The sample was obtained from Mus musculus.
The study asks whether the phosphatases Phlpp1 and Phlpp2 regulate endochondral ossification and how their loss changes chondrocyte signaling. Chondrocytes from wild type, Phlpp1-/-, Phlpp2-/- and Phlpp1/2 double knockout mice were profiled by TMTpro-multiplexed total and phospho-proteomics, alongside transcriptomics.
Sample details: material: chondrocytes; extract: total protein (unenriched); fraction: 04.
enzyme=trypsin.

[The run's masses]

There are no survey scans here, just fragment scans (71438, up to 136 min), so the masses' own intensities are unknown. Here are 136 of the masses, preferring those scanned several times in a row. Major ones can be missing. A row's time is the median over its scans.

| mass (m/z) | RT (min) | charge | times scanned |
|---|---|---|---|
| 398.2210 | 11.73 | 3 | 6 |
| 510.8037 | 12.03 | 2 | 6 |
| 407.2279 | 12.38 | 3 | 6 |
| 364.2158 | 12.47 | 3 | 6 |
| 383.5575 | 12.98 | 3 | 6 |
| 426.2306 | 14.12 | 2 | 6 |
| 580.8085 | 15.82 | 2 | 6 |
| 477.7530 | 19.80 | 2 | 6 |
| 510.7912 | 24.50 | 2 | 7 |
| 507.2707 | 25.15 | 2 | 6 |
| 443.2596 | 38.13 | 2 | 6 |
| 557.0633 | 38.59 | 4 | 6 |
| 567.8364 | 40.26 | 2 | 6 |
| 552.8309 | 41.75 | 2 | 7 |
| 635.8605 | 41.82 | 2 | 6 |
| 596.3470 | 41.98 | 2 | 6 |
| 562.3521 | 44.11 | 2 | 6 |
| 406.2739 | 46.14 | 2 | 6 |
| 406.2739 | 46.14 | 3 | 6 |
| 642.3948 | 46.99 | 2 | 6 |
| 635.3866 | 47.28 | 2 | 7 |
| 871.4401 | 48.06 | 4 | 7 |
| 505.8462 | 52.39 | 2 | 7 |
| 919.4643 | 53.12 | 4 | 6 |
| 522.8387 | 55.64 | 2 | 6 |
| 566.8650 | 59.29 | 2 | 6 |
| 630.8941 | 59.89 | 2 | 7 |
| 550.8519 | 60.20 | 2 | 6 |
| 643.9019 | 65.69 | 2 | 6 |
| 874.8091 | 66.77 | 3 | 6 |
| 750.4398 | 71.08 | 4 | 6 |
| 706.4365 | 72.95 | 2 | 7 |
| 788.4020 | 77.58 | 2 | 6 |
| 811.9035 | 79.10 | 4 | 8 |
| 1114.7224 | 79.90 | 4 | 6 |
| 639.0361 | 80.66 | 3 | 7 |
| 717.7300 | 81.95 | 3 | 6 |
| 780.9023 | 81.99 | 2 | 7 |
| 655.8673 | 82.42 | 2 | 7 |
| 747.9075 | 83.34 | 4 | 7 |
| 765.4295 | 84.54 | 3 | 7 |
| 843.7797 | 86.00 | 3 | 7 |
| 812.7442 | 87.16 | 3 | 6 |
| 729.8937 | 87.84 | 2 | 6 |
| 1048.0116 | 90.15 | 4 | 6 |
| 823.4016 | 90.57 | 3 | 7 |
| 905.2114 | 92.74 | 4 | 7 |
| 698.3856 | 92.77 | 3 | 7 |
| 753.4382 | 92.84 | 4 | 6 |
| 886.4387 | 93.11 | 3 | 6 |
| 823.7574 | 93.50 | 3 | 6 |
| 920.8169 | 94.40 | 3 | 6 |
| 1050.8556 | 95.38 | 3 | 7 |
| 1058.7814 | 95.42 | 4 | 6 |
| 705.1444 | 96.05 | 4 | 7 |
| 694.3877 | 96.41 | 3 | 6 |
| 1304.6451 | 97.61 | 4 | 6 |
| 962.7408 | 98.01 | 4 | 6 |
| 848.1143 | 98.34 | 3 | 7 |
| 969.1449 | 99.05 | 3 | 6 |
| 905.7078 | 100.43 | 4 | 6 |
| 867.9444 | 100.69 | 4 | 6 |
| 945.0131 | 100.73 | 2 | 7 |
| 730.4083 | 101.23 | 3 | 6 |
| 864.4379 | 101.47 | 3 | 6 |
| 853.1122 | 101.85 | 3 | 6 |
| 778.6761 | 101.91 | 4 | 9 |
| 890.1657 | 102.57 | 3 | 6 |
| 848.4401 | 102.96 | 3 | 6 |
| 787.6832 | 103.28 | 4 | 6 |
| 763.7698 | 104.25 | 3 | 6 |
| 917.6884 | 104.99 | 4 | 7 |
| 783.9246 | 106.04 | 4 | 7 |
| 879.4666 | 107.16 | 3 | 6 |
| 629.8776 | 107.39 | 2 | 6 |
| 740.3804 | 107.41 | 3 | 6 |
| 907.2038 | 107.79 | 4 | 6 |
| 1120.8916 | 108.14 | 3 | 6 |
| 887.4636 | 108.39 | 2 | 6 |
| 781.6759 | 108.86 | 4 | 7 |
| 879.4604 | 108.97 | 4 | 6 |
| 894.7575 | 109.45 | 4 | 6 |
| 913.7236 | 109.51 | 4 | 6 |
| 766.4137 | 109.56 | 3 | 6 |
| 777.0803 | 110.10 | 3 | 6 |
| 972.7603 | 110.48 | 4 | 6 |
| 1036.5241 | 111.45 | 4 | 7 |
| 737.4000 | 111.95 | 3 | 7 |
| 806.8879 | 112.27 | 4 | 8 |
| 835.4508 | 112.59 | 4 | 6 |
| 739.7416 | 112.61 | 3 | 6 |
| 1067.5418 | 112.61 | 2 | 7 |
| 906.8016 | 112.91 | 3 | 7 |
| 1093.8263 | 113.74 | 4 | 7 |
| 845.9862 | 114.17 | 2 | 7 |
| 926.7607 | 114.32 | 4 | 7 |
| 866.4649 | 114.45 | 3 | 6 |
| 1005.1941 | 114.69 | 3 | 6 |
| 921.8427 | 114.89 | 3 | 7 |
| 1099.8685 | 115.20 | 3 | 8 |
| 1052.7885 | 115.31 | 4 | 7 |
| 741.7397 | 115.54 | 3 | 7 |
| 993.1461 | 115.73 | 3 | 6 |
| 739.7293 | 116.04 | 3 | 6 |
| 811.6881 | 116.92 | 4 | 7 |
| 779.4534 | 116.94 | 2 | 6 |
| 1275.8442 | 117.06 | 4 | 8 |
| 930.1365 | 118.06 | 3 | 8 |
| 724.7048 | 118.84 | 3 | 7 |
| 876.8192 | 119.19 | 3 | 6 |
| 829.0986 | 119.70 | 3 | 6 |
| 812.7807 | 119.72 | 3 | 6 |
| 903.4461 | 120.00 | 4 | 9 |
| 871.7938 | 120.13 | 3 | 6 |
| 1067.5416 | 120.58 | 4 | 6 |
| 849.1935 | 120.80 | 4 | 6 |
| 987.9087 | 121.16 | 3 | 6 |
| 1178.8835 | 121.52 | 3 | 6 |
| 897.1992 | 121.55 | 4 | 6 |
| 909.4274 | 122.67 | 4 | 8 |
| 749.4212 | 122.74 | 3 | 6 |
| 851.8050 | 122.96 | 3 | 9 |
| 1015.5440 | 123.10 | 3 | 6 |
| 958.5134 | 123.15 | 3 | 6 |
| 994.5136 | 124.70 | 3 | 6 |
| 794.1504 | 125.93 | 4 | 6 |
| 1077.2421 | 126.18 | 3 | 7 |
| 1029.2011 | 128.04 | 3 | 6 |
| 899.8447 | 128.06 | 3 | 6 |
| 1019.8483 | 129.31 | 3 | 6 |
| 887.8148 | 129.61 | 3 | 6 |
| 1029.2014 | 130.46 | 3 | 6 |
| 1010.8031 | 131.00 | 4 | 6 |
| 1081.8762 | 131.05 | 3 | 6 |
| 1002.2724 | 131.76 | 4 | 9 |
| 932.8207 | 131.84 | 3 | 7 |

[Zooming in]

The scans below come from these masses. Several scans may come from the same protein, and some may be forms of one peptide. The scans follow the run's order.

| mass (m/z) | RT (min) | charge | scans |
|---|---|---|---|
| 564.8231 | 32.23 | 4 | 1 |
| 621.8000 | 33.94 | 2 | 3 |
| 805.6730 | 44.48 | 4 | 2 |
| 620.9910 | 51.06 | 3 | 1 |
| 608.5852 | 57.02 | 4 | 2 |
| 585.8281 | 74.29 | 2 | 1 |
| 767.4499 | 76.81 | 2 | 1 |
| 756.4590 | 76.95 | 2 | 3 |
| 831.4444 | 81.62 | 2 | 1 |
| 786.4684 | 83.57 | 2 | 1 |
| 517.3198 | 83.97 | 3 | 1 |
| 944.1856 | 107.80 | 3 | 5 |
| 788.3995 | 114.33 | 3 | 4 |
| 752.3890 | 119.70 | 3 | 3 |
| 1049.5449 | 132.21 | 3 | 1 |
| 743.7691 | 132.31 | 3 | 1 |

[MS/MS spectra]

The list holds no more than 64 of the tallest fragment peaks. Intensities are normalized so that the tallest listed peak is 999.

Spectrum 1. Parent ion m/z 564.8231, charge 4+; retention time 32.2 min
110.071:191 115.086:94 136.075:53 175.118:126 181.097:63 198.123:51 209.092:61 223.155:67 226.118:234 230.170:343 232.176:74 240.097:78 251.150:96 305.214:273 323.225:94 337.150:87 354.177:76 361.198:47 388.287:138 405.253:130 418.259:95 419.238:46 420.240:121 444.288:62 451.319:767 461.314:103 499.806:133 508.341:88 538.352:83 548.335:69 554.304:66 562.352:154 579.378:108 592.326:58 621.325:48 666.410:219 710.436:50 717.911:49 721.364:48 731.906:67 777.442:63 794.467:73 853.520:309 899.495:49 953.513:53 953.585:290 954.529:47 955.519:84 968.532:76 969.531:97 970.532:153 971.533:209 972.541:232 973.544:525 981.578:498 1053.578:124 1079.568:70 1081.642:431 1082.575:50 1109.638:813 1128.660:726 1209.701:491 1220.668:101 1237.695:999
What it could be:
  [+304.2071]-RPPPTQQQPQQSQK[+304.2071], 0.99
Assignments:
305.214  intact tag
354.177  internal-QQP
418.259  b(5)-H2O(2+)
451.319  y(1)
461.314  b(1)
562.352  y(2)-NH3
579.378  y(2)
666.410  y(3)
731.906  b(10)(2+)
777.442  y(4)-NH3
794.467  y(4)
853.520  b(5)
953.585  a(6)
981.578  b(6)
1081.642  a(7)
1109.638  b(7)
1209.701  a(8)
1220.668  b(8)-NH3
1237.695  b(8)

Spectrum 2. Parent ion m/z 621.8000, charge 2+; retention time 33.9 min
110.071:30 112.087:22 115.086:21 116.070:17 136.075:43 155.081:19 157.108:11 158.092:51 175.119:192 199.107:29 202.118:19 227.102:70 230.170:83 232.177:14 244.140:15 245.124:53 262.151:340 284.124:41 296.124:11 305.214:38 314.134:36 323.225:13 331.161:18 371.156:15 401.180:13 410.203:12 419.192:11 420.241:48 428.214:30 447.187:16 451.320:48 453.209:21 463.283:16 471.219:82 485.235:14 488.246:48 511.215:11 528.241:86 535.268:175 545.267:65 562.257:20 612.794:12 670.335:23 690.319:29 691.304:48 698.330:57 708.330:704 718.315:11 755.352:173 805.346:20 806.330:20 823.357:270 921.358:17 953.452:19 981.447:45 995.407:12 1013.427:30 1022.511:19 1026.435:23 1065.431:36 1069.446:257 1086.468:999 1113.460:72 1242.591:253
What it could be:
  [+304.2071]-DDYGPESR, 0.99
Assignments:
112.087  imm R-NH3
136.075  imm Y
155.081  internal-GP
157.108  y(1)-H2O
158.092  y(1)-NH3
175.119  y(1)
199.107  internal-PE-CO
227.102  internal-PE
244.140  y(2)-H2O
245.124  y(2)-NH3
262.151  y(2)
284.124  internal-GPE
296.124  internal-PES-H2O
305.214  intact tag
314.134  internal-PES
371.156  internal-GPES
420.241  b(1)
447.187  internal-YGPE
471.219  y(4)-NH3
488.246  y(4)
528.241  y(5)-NH3
535.268  b(2)
545.267  y(5)
612.794  prec-H2O(2+)
670.335  a(3)
690.319  y(6)-H2O
691.304  y(6)-NH3
698.330  b(3)
708.330  y(6)
755.352  b(4)
805.346  y(7)-H2O
806.330  y(7)-NH3
823.357  y(7)
953.452  a(6)
981.447  b(6)
1242.591  prec

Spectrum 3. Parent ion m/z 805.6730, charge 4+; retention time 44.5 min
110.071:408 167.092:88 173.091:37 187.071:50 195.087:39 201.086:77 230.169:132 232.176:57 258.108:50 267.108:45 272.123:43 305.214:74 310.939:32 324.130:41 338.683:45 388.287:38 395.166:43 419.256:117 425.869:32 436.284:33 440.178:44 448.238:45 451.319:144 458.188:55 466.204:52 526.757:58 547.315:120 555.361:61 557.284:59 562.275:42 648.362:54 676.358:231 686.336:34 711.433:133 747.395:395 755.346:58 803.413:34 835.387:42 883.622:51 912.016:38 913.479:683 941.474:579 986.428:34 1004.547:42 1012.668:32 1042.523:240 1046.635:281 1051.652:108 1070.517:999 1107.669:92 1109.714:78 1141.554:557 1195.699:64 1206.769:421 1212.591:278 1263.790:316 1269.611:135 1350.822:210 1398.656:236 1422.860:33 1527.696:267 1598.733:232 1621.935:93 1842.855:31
What it could be:
  [+304.2071]-NQEAGHEAAGEEAAEASGPPEK[+304.2071]K[+304.2071], 0.99
Assignments:
110.071  imm H
167.092  internal-GH-CO
173.091  internal-EA-CO
187.071  internal-GE
195.087  internal-GH
201.086  internal-EA
258.108  internal-QE
267.108  internal-HE
272.123  internal-EAA
305.214  intact tag
324.130  internal-GHE
395.166  internal-EAGH
419.256  b(1)
451.319  y(1)
526.757  b(7)-H2O(2+)
547.315  b(2)
555.361  y(4)(2+)
562.275  b(8)-H2O(2+)
648.362  a(3)
676.358  b(3)
711.433  y(8)(2+)
747.395  b(4)
755.346  b(12)-H2O(2+)
835.387  b(14)(2+)
883.622  y(2)
913.479  a(6)
941.474  b(6)
1004.547  y(14)(2+)
1012.668  y(3)
1042.523  a(7)
1070.517  b(7)
1109.714  y(4)
1141.554  b(8)
1206.769  y(5)
1212.591  b(9)
1263.790  y(6)
1269.611  b(10)
1350.822  y(7)
1398.656  b(11)
1527.696  b(12)
1598.733  b(13)
1621.935  y(10)

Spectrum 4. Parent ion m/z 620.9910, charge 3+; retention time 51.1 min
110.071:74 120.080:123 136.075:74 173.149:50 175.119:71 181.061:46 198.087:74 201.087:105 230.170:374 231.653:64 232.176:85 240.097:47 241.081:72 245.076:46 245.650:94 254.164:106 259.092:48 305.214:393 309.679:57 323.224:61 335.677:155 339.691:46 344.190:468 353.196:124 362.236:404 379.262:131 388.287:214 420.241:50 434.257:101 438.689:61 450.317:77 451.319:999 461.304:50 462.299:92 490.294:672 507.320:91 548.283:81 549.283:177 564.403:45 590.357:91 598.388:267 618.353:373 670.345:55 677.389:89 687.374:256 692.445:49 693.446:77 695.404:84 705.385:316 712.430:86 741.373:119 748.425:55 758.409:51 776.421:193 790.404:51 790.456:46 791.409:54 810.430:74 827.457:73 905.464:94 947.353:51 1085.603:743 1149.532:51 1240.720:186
What it could be:
  [+304.2071]-GQQSAEEDNFK[+304.2071], 0.99
Assignments:
120.080  imm F
201.087  internal-AE
241.081  internal-EE-H2O
245.076  internal-ED
259.092  internal-EE
305.214  intact tag
362.236  b(1)
451.319  y(1)
462.299  a(2)
490.294  b(2)
590.357  a(3)
598.388  y(2)
618.353  b(3)
677.389  a(4)
687.374  b(4)-H2O
695.404  y(3)-NH3
705.385  b(4)
712.430  y(3)
748.425  a(5)
758.409  b(5)-H2O
776.421  b(5)
810.430  y(4)-NH3
827.457  y(4)
905.464  b(6)
1149.532  b(8)

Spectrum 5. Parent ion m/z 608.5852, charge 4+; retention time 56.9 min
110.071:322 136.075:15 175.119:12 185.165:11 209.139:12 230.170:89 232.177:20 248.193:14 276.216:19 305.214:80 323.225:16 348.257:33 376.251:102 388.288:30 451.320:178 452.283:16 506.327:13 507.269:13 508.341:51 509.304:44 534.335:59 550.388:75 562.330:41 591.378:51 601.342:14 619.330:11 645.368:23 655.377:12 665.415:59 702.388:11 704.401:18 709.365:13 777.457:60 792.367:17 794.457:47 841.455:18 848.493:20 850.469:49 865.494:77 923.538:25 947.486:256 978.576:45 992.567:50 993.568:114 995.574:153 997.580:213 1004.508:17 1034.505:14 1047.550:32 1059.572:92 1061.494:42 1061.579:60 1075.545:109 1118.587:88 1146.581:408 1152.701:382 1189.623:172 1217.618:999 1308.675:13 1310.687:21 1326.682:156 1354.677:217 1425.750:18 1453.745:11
What it could be:
  [+304.2071]-RNEQN[+0.9840]GAAAHVIAEDVK[+304.2071], 0.98
Assignments:
110.071  imm H
305.214  intact tag
451.320  y(1)
550.388  y(2)
665.415  y(3)
704.401  b(3)
794.457  y(4)
865.494  y(5)
947.486  b(5)
978.576  y(6)
1004.508  b(6)
1047.550  a(7)
1075.545  b(7)
1118.587  a(8)
1146.581  b(8)
1189.623  a(9)
1217.618  b(9)
1326.682  a(10)
1354.677  b(10)
1425.750  a(11)
1453.745  b(11)

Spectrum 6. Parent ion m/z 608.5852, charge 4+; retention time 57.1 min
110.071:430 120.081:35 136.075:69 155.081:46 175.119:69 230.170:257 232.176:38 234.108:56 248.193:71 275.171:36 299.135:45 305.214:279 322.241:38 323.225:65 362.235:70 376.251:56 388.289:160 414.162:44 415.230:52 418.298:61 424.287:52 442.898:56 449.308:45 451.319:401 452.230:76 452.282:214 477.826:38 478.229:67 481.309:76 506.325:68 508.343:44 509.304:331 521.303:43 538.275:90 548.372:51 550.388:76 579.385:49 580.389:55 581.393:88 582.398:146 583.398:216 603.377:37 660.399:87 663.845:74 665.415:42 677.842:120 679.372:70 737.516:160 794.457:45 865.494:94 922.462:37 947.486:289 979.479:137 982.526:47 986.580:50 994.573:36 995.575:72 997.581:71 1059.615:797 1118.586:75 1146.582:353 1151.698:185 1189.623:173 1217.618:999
The same precursor as scan 5 and at about the same time. The peaks in common include scan 5's b(5), b(8), b(9), y(1), y(2), y(3), y(4) and y(5).
What it could be:
  [+304.2071]-RNEQN[+0.9840]GAAAHVIAEDVK[+304.2071], 0.90
  [+304.2071]-RN[+0.9840]EQNGAAAHVIAEDVK[+304.2071], 0.10
Positional isomers that this scan does not fully resolve.
Assignments (top candidate):
110.071  imm H
305.214  intact tag
451.319  y(1)
452.230  b(10)(3+)
538.275  b(7)(2+)
550.388  y(2)
665.415  y(3)
677.842  b(10)(2+)
794.457  y(4)
865.494  y(5)
947.486  b(5)
1118.586  a(8)
1146.582  b(8)
1189.623  a(9)
1217.618  b(9)

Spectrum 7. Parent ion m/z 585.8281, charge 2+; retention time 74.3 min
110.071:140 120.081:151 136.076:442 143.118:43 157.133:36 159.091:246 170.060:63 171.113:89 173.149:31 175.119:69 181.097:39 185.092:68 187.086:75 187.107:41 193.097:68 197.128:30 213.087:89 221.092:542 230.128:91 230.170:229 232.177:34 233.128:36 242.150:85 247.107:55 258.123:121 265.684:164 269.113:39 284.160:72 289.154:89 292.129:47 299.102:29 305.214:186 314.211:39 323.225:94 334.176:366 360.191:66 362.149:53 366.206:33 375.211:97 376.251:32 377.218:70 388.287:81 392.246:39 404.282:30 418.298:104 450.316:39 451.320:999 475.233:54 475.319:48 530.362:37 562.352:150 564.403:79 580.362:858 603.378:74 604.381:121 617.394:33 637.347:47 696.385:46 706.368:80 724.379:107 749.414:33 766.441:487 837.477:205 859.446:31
What it could be:
  YGLAWEK[+304.2071], 0.98
Assignments:
136.076  imm Y
143.118  internal-GL-CO
159.091  imm W
171.113  internal-GL
193.097  a(2)
221.092  b(2)
230.128  internal-AW-CO
242.150  internal-GLA
258.123  internal-AW
305.214  intact tag
334.176  b(3)
451.320  y(1)
562.352  y(2)-H2O
580.362  y(2)
749.414  y(3)-NH3
766.441  y(3)
837.477  y(4)

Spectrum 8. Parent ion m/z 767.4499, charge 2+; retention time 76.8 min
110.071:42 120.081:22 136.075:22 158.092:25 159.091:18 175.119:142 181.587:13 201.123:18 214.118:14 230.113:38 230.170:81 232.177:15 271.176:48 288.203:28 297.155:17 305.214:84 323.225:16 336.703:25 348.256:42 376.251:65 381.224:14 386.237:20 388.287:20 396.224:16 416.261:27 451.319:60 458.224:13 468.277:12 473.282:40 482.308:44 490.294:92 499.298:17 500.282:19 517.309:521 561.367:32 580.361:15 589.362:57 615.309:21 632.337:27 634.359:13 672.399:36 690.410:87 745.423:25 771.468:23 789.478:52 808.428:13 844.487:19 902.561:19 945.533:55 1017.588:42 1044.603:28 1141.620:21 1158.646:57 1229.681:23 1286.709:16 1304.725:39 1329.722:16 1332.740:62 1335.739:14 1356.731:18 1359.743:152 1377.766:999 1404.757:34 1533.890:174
What it could be:
  [+304.2071]-ANVTVLDTQIR, 0.99
Assignments:
158.092  y(1)-NH3
175.119  y(1)
201.123  internal-VT
214.118  internal-NV
230.113  internal-TQ
271.176  y(2)-NH3
288.203  y(2)
305.214  intact tag
348.256  a(1)
376.251  b(1)
416.261  y(3)
458.224  internal-LDTQ
490.294  b(2)
499.298  y(4)-H2O
500.282  y(4)-NH3
517.309  y(4)
561.367  a(3)
589.362  b(3)
615.309  y(5)-NH3
632.337  y(5)
672.399  b(4)-H2O
690.410  b(4)
745.423  y(6)
771.468  b(5)-H2O
789.478  b(5)
844.487  y(7)
902.561  b(6)
945.533  y(8)
1017.588  b(7)
1044.603  y(9)
1141.620  y(10)-NH3
1158.646  y(10)
1533.890  prec

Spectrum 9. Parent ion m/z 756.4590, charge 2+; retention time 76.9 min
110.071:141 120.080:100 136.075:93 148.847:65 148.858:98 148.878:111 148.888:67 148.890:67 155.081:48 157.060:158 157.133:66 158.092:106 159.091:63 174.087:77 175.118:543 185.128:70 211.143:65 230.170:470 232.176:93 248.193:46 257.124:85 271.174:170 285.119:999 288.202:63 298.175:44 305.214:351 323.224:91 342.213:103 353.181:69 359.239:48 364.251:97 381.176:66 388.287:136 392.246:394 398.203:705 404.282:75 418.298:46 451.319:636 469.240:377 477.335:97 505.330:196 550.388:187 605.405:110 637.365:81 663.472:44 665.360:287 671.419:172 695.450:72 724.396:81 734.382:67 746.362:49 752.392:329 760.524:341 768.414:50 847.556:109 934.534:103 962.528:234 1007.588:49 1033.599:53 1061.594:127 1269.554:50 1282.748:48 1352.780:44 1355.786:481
What it could be:
  [+304.2071]-SIC[+57.0215]SPLVK[+304.2071], 0.99
Assignments:
298.175  internal-SPL
305.214  intact tag
364.251  a(1)
392.246  b(1)
451.319  y(1)
477.335  a(2)
505.330  b(2)
550.388  y(2)
637.365  a(3)
663.472  y(3)
665.360  b(3)
724.396  a(4)
734.382  b(4)-H2O
752.392  b(4)
760.524  y(4)
847.556  y(5)
934.534  a(6)
962.528  b(6)
1007.588  y(6)
1033.599  a(7)
1061.594  b(7)

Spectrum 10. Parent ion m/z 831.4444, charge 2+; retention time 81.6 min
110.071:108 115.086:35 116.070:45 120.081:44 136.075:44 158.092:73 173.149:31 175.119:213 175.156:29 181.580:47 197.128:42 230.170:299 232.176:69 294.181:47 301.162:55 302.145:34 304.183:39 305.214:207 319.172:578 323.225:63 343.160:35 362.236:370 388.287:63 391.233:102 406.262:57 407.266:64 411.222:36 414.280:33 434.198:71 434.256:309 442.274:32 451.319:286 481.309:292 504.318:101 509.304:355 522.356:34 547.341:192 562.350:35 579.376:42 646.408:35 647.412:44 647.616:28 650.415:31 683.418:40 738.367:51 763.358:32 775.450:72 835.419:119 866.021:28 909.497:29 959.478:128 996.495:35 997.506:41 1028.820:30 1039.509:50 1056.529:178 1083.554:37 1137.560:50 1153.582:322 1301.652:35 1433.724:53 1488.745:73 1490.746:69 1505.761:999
What it could be:
  [+304.2071]-GFPPPVLSEDGSR, 0.99
Assignments:
120.081  imm F
158.092  y(1)-NH3
175.119  y(1)
294.181  internal-PPV
301.162  y(3)-H2O
302.145  y(3)-NH3
305.214  intact tag
319.172  y(3)
362.236  b(1)
391.233  internal-PPPV
407.266  internal-PPVL
434.198  y(4)
481.309  a(2)
504.318  internal-PPPVL
509.304  b(2)
763.358  y(7)
959.478  y(9)
1039.509  y(10)-NH3
1056.529  y(10)
1153.582  y(11)

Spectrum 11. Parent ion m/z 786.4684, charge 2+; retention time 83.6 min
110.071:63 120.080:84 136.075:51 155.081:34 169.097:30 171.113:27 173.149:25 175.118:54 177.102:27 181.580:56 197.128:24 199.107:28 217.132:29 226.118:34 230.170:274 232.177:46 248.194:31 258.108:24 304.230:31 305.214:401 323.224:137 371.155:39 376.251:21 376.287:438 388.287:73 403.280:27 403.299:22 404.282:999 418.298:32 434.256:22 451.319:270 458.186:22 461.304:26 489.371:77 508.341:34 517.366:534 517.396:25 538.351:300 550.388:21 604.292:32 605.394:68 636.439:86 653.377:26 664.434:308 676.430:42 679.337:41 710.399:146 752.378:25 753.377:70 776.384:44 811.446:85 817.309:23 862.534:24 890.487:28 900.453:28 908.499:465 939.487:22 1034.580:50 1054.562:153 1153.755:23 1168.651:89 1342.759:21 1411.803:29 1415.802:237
What it could be:
  [+304.2071]-VIFPTGDSK[+304.2071], 0.99
Assignments:
120.080  imm F
171.113  internal-PT-CO
199.107  internal-PT
305.214  intact tag
371.155  internal-PTGD
376.287  a(1)
404.282  b(1)
451.319  y(1)
458.186  internal-PTGDS
489.371  a(2)
517.366  b(2)
538.351  y(2)
636.439  a(3)
653.377  y(3)
664.434  b(3)
710.399  y(4)
811.446  y(5)
862.534  b(5)
890.487  y(6)-H2O
908.499  y(6)
1034.580  b(7)
1168.651  y(8)

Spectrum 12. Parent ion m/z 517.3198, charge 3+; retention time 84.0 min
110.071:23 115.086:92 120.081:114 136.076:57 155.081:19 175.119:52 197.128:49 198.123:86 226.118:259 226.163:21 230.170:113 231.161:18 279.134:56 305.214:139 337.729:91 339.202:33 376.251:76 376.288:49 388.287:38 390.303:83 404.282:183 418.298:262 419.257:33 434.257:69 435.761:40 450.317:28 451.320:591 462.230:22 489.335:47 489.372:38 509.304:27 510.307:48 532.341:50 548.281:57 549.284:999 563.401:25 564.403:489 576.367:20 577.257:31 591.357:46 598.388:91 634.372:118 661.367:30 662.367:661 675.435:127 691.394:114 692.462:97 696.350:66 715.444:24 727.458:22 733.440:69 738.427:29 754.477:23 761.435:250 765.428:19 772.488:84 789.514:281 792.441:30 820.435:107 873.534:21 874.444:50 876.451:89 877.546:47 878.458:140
What it could be:
  [+304.2071]-EDIVPQLK[+304.2071], 0.99
Assignments:
197.128  internal-VP
198.123  internal-PQ-CO
226.118  internal-PQ
226.163  y(1)(2+)
305.214  intact tag
339.202  internal-PQL
434.257  b(1)
451.320  y(1)
549.284  b(2)
564.403  y(2)
634.372  a(3)
662.367  b(3)
675.435  y(3)-NH3
692.462  y(3)
733.440  a(4)
761.435  b(4)
772.488  y(4)-NH3
789.514  y(4)

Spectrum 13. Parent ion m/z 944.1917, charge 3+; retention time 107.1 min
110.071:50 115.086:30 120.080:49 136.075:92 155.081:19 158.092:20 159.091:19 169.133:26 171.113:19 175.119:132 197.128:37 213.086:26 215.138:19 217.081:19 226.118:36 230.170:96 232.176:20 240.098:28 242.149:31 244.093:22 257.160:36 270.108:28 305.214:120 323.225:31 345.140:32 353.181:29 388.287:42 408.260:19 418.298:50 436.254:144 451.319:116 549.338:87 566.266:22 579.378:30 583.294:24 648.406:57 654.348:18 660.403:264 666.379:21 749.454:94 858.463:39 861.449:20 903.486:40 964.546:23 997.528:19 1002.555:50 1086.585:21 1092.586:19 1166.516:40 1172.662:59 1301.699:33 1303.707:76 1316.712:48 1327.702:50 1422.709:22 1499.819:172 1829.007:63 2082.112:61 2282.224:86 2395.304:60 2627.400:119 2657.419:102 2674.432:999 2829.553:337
What it could be:
  [+304.2071]-MIVTPQSNRPVMGIVQDTLTAVR, 0.99
Assignments:
158.092  y(1)-NH3
175.119  y(1)
257.160  y(2)-NH3
305.214  intact tag
345.140  internal-QDT
408.260  a(1)
436.254  b(1)
549.338  b(2)
583.294  internal-PQSNR
648.406  b(3)
660.403  y(6)
666.379  b(9)(2+)
749.454  b(4)
858.463  b(13)(2+)
903.486  y(8)
964.546  b(15)(2+)
1002.555  y(9)
1172.662  y(11)
1303.707  y(12)
1499.819  y(14)
1829.007  b(14)
2082.112  y(19)
2282.224  y(21)
2395.304  y(22)

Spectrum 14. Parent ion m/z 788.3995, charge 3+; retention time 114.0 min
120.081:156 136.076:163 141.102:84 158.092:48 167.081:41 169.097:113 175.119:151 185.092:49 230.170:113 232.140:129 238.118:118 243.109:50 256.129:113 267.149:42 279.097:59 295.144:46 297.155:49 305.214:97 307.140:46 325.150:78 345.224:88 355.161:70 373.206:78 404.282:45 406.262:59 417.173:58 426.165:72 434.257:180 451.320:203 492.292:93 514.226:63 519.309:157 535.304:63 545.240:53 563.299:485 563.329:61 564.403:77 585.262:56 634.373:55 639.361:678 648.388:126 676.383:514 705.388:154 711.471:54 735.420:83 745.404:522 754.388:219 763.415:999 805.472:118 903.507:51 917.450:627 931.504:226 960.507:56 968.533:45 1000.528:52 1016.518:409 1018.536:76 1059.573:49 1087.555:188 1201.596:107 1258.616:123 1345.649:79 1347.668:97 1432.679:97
What it could be:
  [+304.2071]-EELSPASSGNAVYDFFIGR, 0.99
Assignments:
120.081  imm F
136.076  imm Y
141.102  internal-PA-CO
158.092  y(1)-NH3
167.081  internal-SP-H2O
169.097  internal-PA
175.119  y(1)
185.092  internal-SP
232.140  y(2)
238.118  internal-SPA-H2O
243.109  internal-GNA
256.129  internal-SPA
267.149  internal-FF-CO
279.097  internal-YD
295.144  internal-FF
305.214  intact tag
345.224  y(3)
406.262  a(1)
426.165  internal-YDF
434.257  b(1)
492.292  y(4)
514.226  internal-PASSGN
535.304  a(2)
563.299  b(2)
639.361  y(5)
648.388  a(3)
676.383  b(3)
735.420  a(4)
745.404  b(4)-H2O
754.388  y(6)
763.415  b(4)
903.507  a(6)
917.450  y(7)
931.504  b(6)
1000.528  b(7)-H2O
1016.518  y(8)
1018.536  b(7)
1087.555  y(9)
1201.596  y(10)
1258.616  y(11)
1345.649  y(12)
1347.668  b(11)
1432.679  y(13)

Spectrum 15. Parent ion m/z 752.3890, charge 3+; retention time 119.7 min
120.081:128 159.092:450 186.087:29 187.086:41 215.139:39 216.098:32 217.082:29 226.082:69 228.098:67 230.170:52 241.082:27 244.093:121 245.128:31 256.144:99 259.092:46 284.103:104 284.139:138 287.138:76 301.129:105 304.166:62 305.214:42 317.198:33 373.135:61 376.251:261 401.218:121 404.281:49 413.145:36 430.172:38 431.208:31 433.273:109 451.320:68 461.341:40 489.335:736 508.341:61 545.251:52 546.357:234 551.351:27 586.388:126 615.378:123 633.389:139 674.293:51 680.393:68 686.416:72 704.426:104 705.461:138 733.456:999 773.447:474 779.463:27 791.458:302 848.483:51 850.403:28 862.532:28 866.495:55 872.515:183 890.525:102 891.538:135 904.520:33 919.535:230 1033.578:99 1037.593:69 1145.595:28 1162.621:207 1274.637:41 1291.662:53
What it could be:
  [+304.2071]-GALSASVFSEGQTLDSPWV, 0.98
Assignments:
120.081  imm F
159.092  imm W
304.166  y(2)
305.214  intact tag
401.218  y(3)
433.273  b(2)
546.357  b(3)
615.378  b(4)-H2O
633.389  b(4)
686.416  b(5)-H2O
704.426  b(5)
773.447  b(6)-H2O
791.458  b(6)
862.532  a(7)
872.515  b(7)-H2O
890.525  b(7)
1037.593  b(8)

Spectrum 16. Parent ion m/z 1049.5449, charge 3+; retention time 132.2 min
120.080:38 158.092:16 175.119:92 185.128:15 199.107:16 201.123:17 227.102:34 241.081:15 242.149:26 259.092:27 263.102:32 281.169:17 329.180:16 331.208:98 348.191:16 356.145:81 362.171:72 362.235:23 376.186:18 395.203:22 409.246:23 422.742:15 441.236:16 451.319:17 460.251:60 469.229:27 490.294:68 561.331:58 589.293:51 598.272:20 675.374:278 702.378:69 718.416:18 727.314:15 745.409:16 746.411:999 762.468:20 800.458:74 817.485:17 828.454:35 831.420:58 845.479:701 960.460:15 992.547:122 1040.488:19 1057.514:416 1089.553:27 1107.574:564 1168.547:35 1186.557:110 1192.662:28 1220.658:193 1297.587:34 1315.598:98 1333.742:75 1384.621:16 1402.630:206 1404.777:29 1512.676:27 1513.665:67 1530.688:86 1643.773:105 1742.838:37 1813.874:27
What it could be:
  [+304.2071]-GQANAVFDILAVLQSEEPEEIEEGVR, 0.99
Assignments:
120.080  imm F
158.092  y(1)-NH3
175.119  y(1)
185.128  internal-LA
199.107  internal-EP-CO
227.102  internal-EP
241.081  internal-EE-H2O
242.149  internal-LQ
259.092  internal-EE
263.102  internal-FD
329.180  internal-LQS
331.208  y(3)
356.145  internal-EEP
362.171  internal-VFD
362.235  b(1)
376.186  internal-FDI
460.251  y(4)
469.229  internal-PEEI
490.294  b(2)
561.331  b(3)
589.293  y(5)
598.272  internal-PEEIE
675.374  b(4)
702.378  y(6)
718.416  a(5)
727.314  internal-PEEIEE
746.411  b(5)
817.485  a(6)
828.454  b(6)-NH3
831.420  y(7)
845.479  b(6)
960.460  y(8)
992.547  b(7)
1040.488  y(9)-NH3
1057.514  y(9)
1107.574  b(8)
1168.547  y(10)-H2O
1186.557  y(10)
1192.662  a(9)
1220.658  b(9)
1297.587  y(11)-H2O
1315.598  y(11)
1333.742  b(10)
1384.621  y(12)-H2O
1402.630  y(12)
1404.777  b(11)
1512.676  y(13)-H2O
1513.665  y(13)-NH3
1530.688  y(13)
1643.773  y(14)
1742.838  y(15)
1813.874  y(16)

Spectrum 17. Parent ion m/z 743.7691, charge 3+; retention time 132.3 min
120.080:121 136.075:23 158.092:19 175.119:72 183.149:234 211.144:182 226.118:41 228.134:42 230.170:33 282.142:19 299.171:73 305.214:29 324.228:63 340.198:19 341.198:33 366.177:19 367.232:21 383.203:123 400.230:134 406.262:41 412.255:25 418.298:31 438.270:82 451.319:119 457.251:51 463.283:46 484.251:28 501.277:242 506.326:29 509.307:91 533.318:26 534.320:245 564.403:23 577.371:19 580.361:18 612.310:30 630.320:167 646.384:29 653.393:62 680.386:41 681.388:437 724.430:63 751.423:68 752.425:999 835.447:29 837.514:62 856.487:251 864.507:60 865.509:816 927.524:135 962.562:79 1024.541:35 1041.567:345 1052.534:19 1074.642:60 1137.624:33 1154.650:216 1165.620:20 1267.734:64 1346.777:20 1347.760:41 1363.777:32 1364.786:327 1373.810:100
What it could be:
  [+304.2071]-TGAFALPILNALLETPQR, 0.99
Assignments:
120.080  imm F
158.092  y(1)-NH3
175.119  y(1)
183.149  internal-LP-CO
211.144  internal-LP
226.118  internal-PQ
228.134  internal-LN
299.171  internal-LNA
305.214  intact tag
324.228  internal-LPI
383.203  y(3)-NH3
400.230  y(3)
406.262  b(1)
412.255  internal-ILNA
438.270  internal-PILN
463.283  b(2)
484.251  y(4)-NH3
501.277  y(4)
506.326  a(3)
509.307  internal-PILNA
534.320  b(3)
612.310  y(5)-H2O
630.320  y(5)
653.393  a(4)
681.388  b(4)
724.430  a(5)
752.425  b(5)
837.514  a(6)
856.487  y(7)
865.509  b(6)
927.524  y(8)
962.562  b(7)
1024.541  y(9)-NH3
1041.567  y(9)
1137.624  y(10)-NH3
1154.650  y(10)
1267.734  y(11)
1346.777  y(12)-H2O
1347.760  y(12)-NH3
1364.786  y(12)
1373.810  b(11)

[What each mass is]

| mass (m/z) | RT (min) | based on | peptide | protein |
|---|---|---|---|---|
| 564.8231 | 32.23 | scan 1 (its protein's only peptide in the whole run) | [+304.2071]-RPPPTQQQPQQSQK[+304.2071] | Cxxc1 (rests on one peptide) |
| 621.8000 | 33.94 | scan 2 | [+304.2071]-DDYGPESR | Polr2a |
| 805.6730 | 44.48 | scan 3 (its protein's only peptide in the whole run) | [+304.2071]-NQEAGHEAAGEEAAEASGPPEK[+304.2071]K[+304.2071] | Lyar (rests on one peptide) |
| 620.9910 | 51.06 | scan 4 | [+304.2071]-GQQSAEEDNFK[+304.2071] | Morf4l2 |
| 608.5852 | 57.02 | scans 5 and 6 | [+304.2071]-RNEQN[+0.9840]GAAAHVIAEDVK[+304.2071] | Polr2a |
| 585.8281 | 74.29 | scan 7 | YGLAWEK[+304.2071] | Lbr |
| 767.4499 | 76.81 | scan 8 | [+304.2071]-ANVTVLDTQIR | Myof |
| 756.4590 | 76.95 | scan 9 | [+304.2071]-SIC[+57.0215]SPLVK[+304.2071] | Myof |
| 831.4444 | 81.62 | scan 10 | [+304.2071]-GFPPPVLSEDGSR | Myof |
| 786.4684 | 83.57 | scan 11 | [+304.2071]-VIFPTGDSK[+304.2071] | Polr2a |
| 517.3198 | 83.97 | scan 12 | [+304.2071]-EDIVPQLK[+304.2071] | Myof |
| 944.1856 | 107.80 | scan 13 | [+304.2071]-MIVTPQSNRPVMGIVQDTLTAVR | Polr2a |
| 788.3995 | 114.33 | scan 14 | [+304.2071]-EELSPASSGNAVYDFFIGR | Lbr |
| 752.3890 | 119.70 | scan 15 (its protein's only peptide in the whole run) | [+304.2071]-GALSASVFSEGQTLDSPWV | Mri1 (rests on one peptide) |
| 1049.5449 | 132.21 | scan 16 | [+304.2071]-GQANAVFDILAVLQSEEPEEIEEGVR | Noc4l |
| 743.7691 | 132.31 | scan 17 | [+304.2071]-TGAFALPILNALLETPQR | Ddx47 |

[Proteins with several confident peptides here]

- Scans 2, 5, 6, 11 and 13: 4 peptides of DNA-directed RNA polymerase II subunit RPB1 (Polr2a, P08775). These scans cover residues 292-308, 524-546, 813-820 and 968-976 of its 1970 residues.
- Scans 7 and 14: 2 peptides of Delta(14)-sterol reductase LBR (Lbr, Q3U9G9). These scans cover residues 365-383 and 606-612 of its 626 residues.
- Scans 8, 9, 10 and 12: 4 peptides of Myoferlin (Myof, Q69ZN7). These scans cover residues 700-710, 1217-1224, 1396-1403 and 1672-1684 of its 2048 residues.